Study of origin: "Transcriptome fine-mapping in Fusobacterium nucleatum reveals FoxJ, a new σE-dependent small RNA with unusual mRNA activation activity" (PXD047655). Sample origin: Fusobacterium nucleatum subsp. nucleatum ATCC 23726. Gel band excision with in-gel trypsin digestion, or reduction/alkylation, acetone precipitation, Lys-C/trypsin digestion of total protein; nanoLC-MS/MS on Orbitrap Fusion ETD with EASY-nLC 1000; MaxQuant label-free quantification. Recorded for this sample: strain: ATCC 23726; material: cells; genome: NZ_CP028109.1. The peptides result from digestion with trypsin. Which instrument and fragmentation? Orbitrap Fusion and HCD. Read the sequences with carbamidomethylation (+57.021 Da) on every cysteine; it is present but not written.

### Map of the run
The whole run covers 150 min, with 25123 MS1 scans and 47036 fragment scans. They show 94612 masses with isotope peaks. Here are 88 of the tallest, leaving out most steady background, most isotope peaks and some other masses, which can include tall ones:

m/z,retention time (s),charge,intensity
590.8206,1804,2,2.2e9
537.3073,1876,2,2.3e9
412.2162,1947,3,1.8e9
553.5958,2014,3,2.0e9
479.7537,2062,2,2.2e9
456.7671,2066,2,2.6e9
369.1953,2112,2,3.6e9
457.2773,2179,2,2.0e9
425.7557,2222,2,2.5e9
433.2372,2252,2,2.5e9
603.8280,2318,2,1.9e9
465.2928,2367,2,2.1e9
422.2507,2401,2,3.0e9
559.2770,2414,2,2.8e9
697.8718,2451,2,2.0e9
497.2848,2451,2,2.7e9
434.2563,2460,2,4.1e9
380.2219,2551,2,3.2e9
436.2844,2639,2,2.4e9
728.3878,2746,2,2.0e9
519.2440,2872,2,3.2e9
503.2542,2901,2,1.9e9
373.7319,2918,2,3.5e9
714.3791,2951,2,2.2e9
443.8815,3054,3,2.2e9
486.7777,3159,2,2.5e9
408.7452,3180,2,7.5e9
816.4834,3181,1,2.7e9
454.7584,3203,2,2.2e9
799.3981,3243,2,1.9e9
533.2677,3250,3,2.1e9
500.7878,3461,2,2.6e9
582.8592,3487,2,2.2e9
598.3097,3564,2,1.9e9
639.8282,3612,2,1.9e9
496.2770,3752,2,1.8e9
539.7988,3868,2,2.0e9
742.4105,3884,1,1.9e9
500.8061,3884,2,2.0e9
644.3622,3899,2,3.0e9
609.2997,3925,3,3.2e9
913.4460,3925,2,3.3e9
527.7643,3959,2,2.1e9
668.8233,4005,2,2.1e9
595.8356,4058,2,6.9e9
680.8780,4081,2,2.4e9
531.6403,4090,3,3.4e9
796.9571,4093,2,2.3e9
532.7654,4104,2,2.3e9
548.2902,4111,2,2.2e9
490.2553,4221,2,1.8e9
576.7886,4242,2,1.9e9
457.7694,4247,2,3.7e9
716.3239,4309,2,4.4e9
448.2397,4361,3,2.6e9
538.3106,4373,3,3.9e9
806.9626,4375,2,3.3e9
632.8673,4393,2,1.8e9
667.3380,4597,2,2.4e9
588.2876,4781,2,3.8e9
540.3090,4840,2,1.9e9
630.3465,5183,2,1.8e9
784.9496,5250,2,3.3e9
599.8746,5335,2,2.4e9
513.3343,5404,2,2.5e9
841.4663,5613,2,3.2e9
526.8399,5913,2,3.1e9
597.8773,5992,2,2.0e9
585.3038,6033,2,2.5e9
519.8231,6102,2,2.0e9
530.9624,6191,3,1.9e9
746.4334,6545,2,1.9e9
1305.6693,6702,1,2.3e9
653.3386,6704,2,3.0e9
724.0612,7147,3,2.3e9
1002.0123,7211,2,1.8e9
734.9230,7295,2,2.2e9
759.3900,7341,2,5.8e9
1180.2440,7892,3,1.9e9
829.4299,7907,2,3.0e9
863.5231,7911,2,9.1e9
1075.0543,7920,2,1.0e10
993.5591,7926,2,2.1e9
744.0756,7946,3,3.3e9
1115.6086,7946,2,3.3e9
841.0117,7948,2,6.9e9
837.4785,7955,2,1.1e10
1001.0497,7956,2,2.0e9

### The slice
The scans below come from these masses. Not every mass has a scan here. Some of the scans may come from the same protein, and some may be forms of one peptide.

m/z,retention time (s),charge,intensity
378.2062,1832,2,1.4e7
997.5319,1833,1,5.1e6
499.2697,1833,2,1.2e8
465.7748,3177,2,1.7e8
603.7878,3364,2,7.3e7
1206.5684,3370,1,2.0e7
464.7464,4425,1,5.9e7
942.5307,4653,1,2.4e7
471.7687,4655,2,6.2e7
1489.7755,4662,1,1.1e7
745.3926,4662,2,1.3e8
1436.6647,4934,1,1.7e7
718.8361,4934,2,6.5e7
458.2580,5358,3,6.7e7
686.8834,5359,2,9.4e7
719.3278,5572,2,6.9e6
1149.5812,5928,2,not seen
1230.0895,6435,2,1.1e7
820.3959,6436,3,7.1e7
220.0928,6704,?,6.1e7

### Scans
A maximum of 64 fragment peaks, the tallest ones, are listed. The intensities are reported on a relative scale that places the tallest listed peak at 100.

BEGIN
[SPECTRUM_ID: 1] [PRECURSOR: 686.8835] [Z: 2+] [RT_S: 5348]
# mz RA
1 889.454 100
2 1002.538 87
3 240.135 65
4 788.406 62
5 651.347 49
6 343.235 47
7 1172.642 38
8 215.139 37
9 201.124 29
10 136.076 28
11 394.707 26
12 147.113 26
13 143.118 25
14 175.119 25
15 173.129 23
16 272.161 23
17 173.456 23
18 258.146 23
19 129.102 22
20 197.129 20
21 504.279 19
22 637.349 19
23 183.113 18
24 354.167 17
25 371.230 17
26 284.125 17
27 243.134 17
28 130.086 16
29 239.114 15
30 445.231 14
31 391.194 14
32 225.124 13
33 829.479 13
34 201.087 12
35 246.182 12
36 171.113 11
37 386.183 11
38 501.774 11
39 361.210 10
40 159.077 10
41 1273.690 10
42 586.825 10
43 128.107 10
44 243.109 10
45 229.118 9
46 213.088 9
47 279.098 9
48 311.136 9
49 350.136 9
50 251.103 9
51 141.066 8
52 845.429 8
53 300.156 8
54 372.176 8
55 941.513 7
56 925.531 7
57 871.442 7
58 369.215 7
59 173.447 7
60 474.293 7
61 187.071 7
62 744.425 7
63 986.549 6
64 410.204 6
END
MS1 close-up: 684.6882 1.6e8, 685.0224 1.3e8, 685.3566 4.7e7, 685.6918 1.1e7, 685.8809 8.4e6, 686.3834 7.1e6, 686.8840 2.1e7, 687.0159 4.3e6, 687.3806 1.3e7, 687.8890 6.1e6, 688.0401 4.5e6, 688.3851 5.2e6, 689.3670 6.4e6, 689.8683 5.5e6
Leading candidate: VTGIITHFLSER [99%]
Source protein: Cytokinin riboside 5'-monophosphate phosphoribohydrolase (HMPREF0397_2071, D5RFT6)
Fragment assignments: 175.119 y1+ | 391.194 y3+ | 504.279 y4+ | 651.347 y5+ | 788.406 y6+ | 394.707 y6++ | 889.454 y7+ | 445.231 y7++ | 1002.538 y8+ | 501.774 y8++ | 1172.642 y10+ | 586.825 y10++ | 1273.690 y11+ | 637.349 y11++ | 201.124 b2+ | 258.146 b3+ | 371.230 b4+ | 871.442 y7-H2O+ | 183.113 b2-H2O+ | 240.135 b3-H2O+ | 173.129 a2+ | 343.235 a4+ | 141.066 int. TG-H2O | 143.118 int. GI-CO | 159.077 int. TG | 171.113 int. GI | 197.129 int. IT-H2O | 215.139 int. IT | 239.114 int. TH | 272.161 int. TGI | 386.183 int. THF

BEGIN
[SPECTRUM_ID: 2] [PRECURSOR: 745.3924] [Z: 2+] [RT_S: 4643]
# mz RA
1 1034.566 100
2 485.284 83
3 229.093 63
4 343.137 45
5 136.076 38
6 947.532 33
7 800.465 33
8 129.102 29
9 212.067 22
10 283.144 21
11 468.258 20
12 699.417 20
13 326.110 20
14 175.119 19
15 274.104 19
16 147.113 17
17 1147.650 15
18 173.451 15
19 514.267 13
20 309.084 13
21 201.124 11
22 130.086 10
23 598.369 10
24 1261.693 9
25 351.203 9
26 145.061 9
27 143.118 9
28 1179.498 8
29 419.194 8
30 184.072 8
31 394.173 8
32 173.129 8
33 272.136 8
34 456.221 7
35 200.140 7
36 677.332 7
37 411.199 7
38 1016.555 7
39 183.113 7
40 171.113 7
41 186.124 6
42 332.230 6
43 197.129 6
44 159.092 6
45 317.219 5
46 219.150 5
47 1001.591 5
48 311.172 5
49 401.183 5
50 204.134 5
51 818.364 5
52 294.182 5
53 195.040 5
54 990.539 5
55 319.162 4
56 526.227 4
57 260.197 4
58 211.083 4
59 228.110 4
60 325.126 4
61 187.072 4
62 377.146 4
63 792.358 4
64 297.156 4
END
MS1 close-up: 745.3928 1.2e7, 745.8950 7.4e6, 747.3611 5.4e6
Leading candidate: NNNISFTTIPVNR [99%]
Source protein: Pyridoxamine 5'-phosphate oxidase family protein (pdxH, D5RES8)
Fragment assignments: 175.119 y1+ | 485.284 y4+ | 598.369 y5+ | 699.417 y6+ | 800.465 y7+ | 947.532 y8+ | 1034.566 y9+ | 1147.650 y10+ | 1261.693 y11+ | 229.093 b2+ | 343.137 b3+ | 456.221 b4+ | 272.136 y2-NH3+ | 468.258 y4-NH3+ | 1016.555 y9-H2O+ | 211.083 b2-H2O+ | 212.067 b2-NH3+ | 325.126 b3-H2O+ | 326.110 b3-NH3+ | 526.227 b5-NH3+ | 173.129 int. IS-CO | 183.113 int. IS-H2O | 197.129 int. PV | 201.124 int. IS | 311.172 int. PVN

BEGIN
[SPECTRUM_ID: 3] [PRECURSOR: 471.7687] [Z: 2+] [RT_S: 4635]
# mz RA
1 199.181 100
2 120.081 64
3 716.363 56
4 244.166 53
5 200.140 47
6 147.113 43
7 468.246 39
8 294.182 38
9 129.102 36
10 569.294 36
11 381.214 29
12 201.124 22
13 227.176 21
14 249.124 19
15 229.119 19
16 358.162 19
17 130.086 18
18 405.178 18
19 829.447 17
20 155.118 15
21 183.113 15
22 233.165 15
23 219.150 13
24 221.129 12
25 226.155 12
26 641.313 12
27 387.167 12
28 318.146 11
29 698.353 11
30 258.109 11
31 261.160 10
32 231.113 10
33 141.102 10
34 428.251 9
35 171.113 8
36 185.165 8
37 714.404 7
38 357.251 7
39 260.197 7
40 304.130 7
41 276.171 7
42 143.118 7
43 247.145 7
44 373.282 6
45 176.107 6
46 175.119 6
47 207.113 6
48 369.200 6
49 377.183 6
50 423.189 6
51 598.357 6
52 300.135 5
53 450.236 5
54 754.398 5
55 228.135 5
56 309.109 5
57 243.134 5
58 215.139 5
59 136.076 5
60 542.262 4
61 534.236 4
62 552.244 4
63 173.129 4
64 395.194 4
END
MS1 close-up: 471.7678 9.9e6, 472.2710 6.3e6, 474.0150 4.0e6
Leading candidate: ILFTSSFK [99%]
Source protein: Cytokinin riboside 5'-monophosphate phosphoribohydrolase (HMPREF0397_2071, D5RFT6)
Fragment assignments: 147.113 y1+ | 294.182 y2+ | 381.214 y3+ | 468.246 y4+ | 569.294 y5+ | 716.363 y6+ | 829.447 y7+ | 227.176 b2+ | 129.102 y1-H2O+ | 130.086 y1-NH3+ | 276.171 y2-H2O+ | 450.236 y4-H2O+ | 698.353 y6-H2O+ | 199.181 a2+ | 221.129 int. FT-CO | 231.113 int. FT-H2O | 233.165 int. LF-CO | 249.124 int. FT | 261.160 int. LF | 423.189 int. FTSS | 120.081 imm(F)

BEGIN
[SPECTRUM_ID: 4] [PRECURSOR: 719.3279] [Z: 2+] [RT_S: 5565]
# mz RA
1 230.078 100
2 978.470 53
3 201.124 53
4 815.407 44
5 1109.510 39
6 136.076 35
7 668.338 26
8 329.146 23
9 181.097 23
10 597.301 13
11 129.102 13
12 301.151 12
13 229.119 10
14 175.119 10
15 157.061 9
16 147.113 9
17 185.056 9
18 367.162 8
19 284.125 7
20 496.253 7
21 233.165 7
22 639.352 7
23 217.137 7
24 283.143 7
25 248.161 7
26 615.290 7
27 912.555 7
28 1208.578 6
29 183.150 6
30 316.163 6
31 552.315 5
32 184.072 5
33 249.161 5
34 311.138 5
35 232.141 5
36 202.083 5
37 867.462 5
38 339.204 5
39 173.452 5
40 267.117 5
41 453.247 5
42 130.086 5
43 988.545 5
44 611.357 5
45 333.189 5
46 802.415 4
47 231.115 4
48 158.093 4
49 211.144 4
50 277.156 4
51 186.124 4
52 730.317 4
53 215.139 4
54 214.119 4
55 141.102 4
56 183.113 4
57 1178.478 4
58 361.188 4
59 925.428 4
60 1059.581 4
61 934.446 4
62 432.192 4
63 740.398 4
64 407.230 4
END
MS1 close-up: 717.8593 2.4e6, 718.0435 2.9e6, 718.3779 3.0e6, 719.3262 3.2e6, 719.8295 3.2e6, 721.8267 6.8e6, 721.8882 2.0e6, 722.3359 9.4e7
Leading candidate: NN[+0.9840]VMYFATYTGR [65%] or N[+0.9840]NVMYFATYTGR [35%]
Source protein: Pyridoxamine 5'-phosphate oxidase family protein (pdxH, D5RES8)
Fragment assignments for the leading candidate: 175.119 y1+ | 232.141 y2+ | 333.189 y3+ | 496.253 y4+ | 597.301 y5+ | 668.338 y6+ | 815.407 y7+ | 978.470 y8+ | 1109.510 y9+ | 1208.578 y10+ | 230.078 b2+ | 329.146 b3+ | 158.093 y1-NH3+ | 316.163 y3-NH3+ | 311.138 b3-H2O+ | 202.083 a2+ | 301.151 a3+ | 231.115 int. VM | 136.076 imm(Y)

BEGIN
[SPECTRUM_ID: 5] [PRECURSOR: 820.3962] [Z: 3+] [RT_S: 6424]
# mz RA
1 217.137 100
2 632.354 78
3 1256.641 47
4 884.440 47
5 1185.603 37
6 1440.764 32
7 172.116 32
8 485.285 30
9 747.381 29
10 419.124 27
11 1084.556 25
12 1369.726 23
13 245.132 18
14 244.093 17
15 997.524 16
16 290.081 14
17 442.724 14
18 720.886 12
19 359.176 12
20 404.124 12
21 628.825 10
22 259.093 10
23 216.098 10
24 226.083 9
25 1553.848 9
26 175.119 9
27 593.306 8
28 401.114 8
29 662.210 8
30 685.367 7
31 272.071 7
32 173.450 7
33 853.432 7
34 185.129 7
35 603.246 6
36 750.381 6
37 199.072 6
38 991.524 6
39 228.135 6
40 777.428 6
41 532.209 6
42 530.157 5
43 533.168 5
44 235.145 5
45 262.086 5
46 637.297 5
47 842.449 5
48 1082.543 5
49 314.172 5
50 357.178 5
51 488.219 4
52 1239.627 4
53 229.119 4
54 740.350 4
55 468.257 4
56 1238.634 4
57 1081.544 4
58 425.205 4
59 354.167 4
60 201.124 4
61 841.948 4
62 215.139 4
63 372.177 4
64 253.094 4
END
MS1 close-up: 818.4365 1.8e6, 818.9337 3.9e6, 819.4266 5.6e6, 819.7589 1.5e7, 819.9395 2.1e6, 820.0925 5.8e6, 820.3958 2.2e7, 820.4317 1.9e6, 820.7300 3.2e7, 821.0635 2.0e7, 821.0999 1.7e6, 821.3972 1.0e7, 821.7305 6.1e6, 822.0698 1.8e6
Leading candidate: MINECEEIALATSIHDFPNVR [99%]
Source protein: Pyridoxamine 5'-phosphate oxidase family protein (pdxH, D5RES8)
Fragment assignments: 175.119 y1+ | 485.285 y4+ | 632.354 y5+ | 747.381 y6+ | 884.440 y7+ | 442.724 y7++ | 997.524 y8+ | 1084.556 y9+ | 1185.603 y10+ | 593.306 y10++ | 1256.641 y11+ | 628.825 y11++ | 1369.726 y12+ | 685.367 y12++ | 1440.764 y13+ | 720.886 y13++ | 1553.848 y14+ | 777.428 y14++ | 841.948 y15++ | 245.132 b2+ | 359.176 b3+ | 488.219 b4+ | 468.257 y4-NH3+ | 1238.634 y11-H2O+ | 217.137 a2+ | 185.129 int. IA | 201.124 int. SI | 216.098 int. NE-CO | 226.083 int. NE-H2O | 228.135 int. IN | 244.093 int. NE | 253.094 int. HD | 259.093 int. EE | 262.086 int. EC-CO | 272.071 int. EC-H2O | 290.081 int. EC | 314.172 int. EIA | 354.167 int. EEI-H2O | 357.178 int. INE | 372.177 int. EEI | 401.114 int. ECE-H2O | 404.124 int. NEC | 419.124 int. ECE | 532.209 int. CEEI | 533.168 int. NECE | 842.449 y15++ M+1 | 1239.627 y11-H2O+ M+1

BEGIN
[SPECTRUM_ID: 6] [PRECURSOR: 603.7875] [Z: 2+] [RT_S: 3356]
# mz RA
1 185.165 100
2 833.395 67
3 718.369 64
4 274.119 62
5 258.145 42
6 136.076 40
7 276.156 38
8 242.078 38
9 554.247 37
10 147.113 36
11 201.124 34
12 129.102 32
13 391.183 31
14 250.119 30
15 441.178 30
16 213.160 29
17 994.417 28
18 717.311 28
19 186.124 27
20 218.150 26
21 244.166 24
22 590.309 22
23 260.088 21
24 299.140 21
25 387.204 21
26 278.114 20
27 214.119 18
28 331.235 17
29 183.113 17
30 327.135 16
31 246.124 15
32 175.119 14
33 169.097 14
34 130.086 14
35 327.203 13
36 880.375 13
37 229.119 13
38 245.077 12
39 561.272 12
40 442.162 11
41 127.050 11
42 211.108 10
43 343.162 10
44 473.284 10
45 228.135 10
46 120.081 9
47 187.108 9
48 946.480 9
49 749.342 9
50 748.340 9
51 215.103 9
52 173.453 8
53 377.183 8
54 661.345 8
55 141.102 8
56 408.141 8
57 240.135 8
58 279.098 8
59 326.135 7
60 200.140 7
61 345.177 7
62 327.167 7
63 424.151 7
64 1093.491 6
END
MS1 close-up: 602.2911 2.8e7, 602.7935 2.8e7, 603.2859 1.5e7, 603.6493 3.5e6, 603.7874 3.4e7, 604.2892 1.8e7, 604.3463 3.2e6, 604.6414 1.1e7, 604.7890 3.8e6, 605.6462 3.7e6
Leading candidate: IVNYYYDEK [99%]
Source protein: Pyridoxamine 5'-phosphate oxidase family protein (pdxH, D5RES8)
Fragment assignments: 147.113 y1+ | 276.156 y2+ | 391.183 y3+ | 554.247 y4+ | 717.311 y5+ | 880.375 y6+ | 994.417 y7+ | 1093.491 y8+ | 213.160 b2+ | 327.203 b3+ | 129.102 y1-H2O+ | 130.086 y1-NH3+ | 258.145 y2-H2O+ | 185.165 a2+ | 377.183 int. VNY | 408.141 int. YDE | 441.178 int. NYY | 442.162 int. YYD | 136.076 imm(Y)

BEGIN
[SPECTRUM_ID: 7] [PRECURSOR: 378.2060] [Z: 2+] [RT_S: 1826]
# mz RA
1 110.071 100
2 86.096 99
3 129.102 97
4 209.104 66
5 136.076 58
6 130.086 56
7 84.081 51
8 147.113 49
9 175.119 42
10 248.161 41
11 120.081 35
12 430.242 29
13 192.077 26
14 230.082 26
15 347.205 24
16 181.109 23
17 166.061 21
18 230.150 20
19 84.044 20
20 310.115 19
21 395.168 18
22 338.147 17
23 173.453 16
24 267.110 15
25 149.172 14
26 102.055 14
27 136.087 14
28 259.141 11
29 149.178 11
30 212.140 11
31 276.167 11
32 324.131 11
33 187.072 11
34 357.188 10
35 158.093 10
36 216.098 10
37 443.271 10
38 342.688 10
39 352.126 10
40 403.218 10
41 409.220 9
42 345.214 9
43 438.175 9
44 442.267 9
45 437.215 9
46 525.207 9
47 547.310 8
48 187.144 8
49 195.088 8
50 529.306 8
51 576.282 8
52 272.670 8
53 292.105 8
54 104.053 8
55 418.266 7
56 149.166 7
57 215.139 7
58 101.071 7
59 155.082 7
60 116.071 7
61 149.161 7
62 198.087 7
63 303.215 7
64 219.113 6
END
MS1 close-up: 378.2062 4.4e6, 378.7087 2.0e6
Leading candidate: AHEGITK [99%]
Source protein: Cytokinin riboside 5'-monophosphate phosphoribohydrolase (HMPREF0397_2071, D5RFT6)
Fragment assignments: 147.113 y1+ | 248.161 y2+ | 418.266 y4+ | 547.310 y5+ | 342.688 y6++ | 209.104 b2+ | 338.147 b3+ | 395.168 b4+ | 198.087 b4++ | 129.102 y1-H2O+ | 130.086 y1-NH3+ | 230.150 y2-H2O+ | 181.109 a2+ | 324.131 int. HEG | 437.215 int. HEGI | 84.044 imm(E-H2O) | 84.081 imm(K-NH3) | 86.096 imm(L/I) | 102.055 imm(E) | 110.071 imm(H)

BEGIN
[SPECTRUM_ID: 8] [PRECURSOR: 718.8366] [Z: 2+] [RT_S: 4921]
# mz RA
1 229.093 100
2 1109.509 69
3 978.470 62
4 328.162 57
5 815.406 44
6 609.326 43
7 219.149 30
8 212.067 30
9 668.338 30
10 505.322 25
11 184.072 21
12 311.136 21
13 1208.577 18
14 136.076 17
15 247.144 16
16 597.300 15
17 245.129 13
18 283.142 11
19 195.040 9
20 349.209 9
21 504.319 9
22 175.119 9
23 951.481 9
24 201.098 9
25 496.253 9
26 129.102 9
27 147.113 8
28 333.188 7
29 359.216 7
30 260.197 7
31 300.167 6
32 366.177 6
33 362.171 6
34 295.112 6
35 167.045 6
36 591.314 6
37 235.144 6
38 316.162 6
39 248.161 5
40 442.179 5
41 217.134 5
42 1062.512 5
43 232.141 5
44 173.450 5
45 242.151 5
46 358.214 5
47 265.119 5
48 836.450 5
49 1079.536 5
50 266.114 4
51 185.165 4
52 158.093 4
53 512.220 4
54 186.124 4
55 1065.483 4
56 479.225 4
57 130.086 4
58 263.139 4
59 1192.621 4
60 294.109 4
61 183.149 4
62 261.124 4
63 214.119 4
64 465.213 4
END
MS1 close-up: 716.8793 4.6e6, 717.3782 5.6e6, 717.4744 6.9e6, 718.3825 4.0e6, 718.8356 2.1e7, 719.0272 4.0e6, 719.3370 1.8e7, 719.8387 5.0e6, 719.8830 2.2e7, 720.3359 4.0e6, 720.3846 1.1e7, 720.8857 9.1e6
Leading candidate: NNVMYFATYTGR [99%]
Source protein: Pyridoxamine 5'-phosphate oxidase family protein (pdxH, D5RES8)
Fragment assignments: 175.119 y1+ | 232.141 y2+ | 333.188 y3+ | 496.253 y4+ | 597.300 y5+ | 668.338 y6+ | 815.406 y7+ | 978.470 y8+ | 1109.509 y9+ | 1208.577 y10+ | 229.093 b2+ | 328.162 b3+ | 158.093 y1-NH3+ | 316.162 y3-NH3+ | 479.225 y4-NH3+ | 212.067 b2-NH3+ | 311.136 b3-NH3+ | 442.179 b4-NH3+ | 201.098 a2+ | 300.167 a3+ | 186.124 int. NV-CO | 214.119 int. NV | 265.119 int. TY | 295.112 int. MY | 136.076 imm(Y)

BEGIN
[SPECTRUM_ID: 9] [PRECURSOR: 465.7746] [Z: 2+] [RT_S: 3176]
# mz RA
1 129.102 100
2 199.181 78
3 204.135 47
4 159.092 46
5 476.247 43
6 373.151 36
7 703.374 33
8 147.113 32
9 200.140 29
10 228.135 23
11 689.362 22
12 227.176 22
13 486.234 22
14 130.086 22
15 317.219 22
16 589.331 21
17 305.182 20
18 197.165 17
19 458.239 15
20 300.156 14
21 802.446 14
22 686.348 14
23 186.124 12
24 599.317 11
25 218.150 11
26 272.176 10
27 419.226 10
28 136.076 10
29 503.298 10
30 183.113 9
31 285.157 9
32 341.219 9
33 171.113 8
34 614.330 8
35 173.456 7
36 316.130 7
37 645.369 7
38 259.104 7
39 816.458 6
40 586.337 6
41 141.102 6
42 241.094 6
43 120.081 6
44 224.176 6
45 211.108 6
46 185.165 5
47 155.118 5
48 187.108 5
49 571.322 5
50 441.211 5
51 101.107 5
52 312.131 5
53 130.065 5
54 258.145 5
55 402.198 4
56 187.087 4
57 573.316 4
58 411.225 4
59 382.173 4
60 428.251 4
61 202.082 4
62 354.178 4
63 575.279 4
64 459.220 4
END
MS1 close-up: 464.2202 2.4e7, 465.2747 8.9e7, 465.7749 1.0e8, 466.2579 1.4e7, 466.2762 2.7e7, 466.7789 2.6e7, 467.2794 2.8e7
Leading candidate: KLGEWIGK [98%]
Source protein: Cytokinin riboside 5'-monophosphate phosphoribohydrolase (HMPREF0397_2071, D5RFT6)
Fragment assignments: 147.113 y1+ | 204.135 y2+ | 317.219 y3+ | 503.298 y4+ | 689.362 y6+ | 802.446 y7+ | 428.251 b4+ | 614.330 b5+ | 129.102 y1-H2O+ | 130.086 y1-NH3+ | 186.124 y2-H2O+ | 187.108 y2-NH3+ | 224.176 b2-H2O+ | 411.225 b4-NH3+ | 101.107 a1+ | 586.337 a5+ | 300.156 int. LGE | 373.151 int. GEW | 486.234 int. LGEW | 159.092 imm(W)
Further peaks fit a co-eluting peptide: LLNLGNSAK, charge 2, m/z 465.27; its peaks: 218.150 y2+ | 227.176 b2+ | 305.182 y3+ | 341.219 b3+ | 419.226 y4+ | 476.247 y5+ | 589.331 y6+ | 703.374 y7+ | 816.458 y8+

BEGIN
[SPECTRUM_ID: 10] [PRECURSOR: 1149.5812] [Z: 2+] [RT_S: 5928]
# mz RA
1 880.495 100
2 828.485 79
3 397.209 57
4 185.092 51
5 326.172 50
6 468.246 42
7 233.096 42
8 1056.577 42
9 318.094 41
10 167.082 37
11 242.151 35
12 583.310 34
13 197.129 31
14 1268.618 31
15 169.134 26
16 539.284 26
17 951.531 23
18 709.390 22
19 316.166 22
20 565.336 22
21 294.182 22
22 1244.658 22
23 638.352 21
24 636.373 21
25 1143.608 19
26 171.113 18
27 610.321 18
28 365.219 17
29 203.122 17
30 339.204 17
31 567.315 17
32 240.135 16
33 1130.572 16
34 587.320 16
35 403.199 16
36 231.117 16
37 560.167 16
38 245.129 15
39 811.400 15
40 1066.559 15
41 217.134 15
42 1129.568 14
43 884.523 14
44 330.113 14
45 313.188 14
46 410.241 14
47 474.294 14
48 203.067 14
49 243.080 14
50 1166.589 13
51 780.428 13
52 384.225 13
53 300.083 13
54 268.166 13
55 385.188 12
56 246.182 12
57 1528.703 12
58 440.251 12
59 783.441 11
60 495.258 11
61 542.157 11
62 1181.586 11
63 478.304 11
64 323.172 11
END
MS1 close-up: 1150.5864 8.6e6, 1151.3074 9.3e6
Leading candidate: no confident match

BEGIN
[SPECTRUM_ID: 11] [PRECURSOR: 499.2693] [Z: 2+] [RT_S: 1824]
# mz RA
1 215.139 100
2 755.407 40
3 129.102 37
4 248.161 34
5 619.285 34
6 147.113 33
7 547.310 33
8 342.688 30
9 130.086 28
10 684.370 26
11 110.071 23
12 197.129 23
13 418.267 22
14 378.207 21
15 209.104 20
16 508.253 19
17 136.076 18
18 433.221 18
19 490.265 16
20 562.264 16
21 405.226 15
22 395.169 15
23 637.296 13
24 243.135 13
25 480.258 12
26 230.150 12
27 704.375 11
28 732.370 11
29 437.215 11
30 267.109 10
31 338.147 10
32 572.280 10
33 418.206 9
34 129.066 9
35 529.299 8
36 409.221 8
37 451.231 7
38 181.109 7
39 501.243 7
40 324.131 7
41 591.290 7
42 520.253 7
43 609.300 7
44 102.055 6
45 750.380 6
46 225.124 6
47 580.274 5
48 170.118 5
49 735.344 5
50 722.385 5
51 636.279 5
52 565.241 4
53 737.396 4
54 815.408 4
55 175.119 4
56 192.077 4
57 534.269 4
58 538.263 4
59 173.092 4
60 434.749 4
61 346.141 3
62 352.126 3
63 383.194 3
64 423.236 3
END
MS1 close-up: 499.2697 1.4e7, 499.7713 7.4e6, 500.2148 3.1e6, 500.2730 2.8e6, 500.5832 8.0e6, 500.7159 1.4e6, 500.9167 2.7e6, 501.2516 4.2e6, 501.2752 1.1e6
Compared with scan 7, this peptide measures about 242.13 Da heavier. The two peak together, so the shorter may have broken off the longer in the ion source. Recurring here: scan 7's y1+, y2+, y4+, y5+ and y6++. Shifted by that mass: scan 7's b2+ to 451.231 (b4+ here), b3+ to 580.274 (b5+ here), b4+ to 637.296 (b6+ here).
Leading candidate: EIAHEGITK [99%]
Source protein: Cytokinin riboside 5'-monophosphate phosphoribohydrolase (HMPREF0397_2071, D5RFT6)
Fragment assignments: 147.113 y1+ | 248.161 y2+ | 418.267 y4+ | 547.310 y5+ | 684.370 y6+ | 342.688 y6++ | 755.407 y7+ | 378.207 y7++ | 434.749 y8++ | 243.135 b2+ | 451.231 b4+ | 580.274 b5+ | 637.296 b6+ | 750.380 b7+ | 129.102 y1-H2O+ | 130.086 y1-NH3+ | 230.150 y2-H2O+ | 529.299 y5-H2O+ | 737.396 y7-H2O+ | 225.124 b2-H2O+ | 433.221 b4-H2O+ | 562.264 b5-H2O+ | 619.285 b6-H2O+ | 732.370 b7-H2O+ | 102.055 a1+ | 215.139 a2+ | 423.236 a4+ | 609.300 a6+ | 722.385 a7+ | 490.265 parent-H2O++ | 181.109 int. AH-CO | 209.104 int. AH | 267.109 int. HE | 324.131 int. HEG | 338.147 int. AHE | 395.169 int. AHEG | 437.215 int. HEGI | 110.071 imm(H)

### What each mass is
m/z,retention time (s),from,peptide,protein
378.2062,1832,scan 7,AHEGITK,Cytokinin riboside 5'-monophosphate phosphoribohydrolase (D5RFT6)
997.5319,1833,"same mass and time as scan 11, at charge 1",EIAHEGITK,Cytokinin riboside 5'-monophosphate phosphoribohydrolase (D5RFT6)
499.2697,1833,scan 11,EIAHEGITK,Cytokinin riboside 5'-monophosphate phosphoribohydrolase (D5RFT6)
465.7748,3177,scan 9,KLGEWIGK,Cytokinin riboside 5'-monophosphate phosphoribohydrolase (D5RFT6)
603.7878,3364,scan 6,IVNYYYDEK,pdxH
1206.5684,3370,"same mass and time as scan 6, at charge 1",IVNYYYDEK,pdxH
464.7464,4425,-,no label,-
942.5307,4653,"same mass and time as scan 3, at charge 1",ILFTSSFK,Cytokinin riboside 5'-monophosphate phosphoribohydrolase (D5RFT6)
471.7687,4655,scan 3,ILFTSSFK,Cytokinin riboside 5'-monophosphate phosphoribohydrolase (D5RFT6)
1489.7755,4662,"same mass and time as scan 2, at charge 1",NNNISFTTIPVNR,pdxH
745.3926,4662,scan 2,NNNISFTTIPVNR,pdxH
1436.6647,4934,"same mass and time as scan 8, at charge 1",NNVMYFATYTGR,pdxH
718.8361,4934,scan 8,NNVMYFATYTGR,pdxH
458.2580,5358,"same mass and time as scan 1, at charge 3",VTGIITHFLSER,Cytokinin riboside 5'-monophosphate phosphoribohydrolase (D5RFT6)
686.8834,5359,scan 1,VTGIITHFLSER,Cytokinin riboside 5'-monophosphate phosphoribohydrolase (D5RFT6)
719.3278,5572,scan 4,NN[+0.9840]VMYFATYTGR (site uncertain),pdxH
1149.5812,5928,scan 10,no label,-
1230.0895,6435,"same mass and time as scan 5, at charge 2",MINECEEIALATSIHDFPNVR,pdxH
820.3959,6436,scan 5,MINECEEIALATSIHDFPNVR,pdxH
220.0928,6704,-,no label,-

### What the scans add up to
- Scans 1, 3, 7, 9 and 11: 5 peptides of Cytokinin riboside 5'-monophosphate phosphoribohydrolase (HMPREF0397_2071, D5RFT6). These scans cover residues 26-33, 62-82 and 165-172 of its 192 residues.
- Scans 2, 4, 5, 6 and 8: 4 peptides of Pyridoxamine 5'-phosphate oxidase family protein (pdxH, D5RES8). These scans cover residues 10-51 and 60-72 of its 140 residues.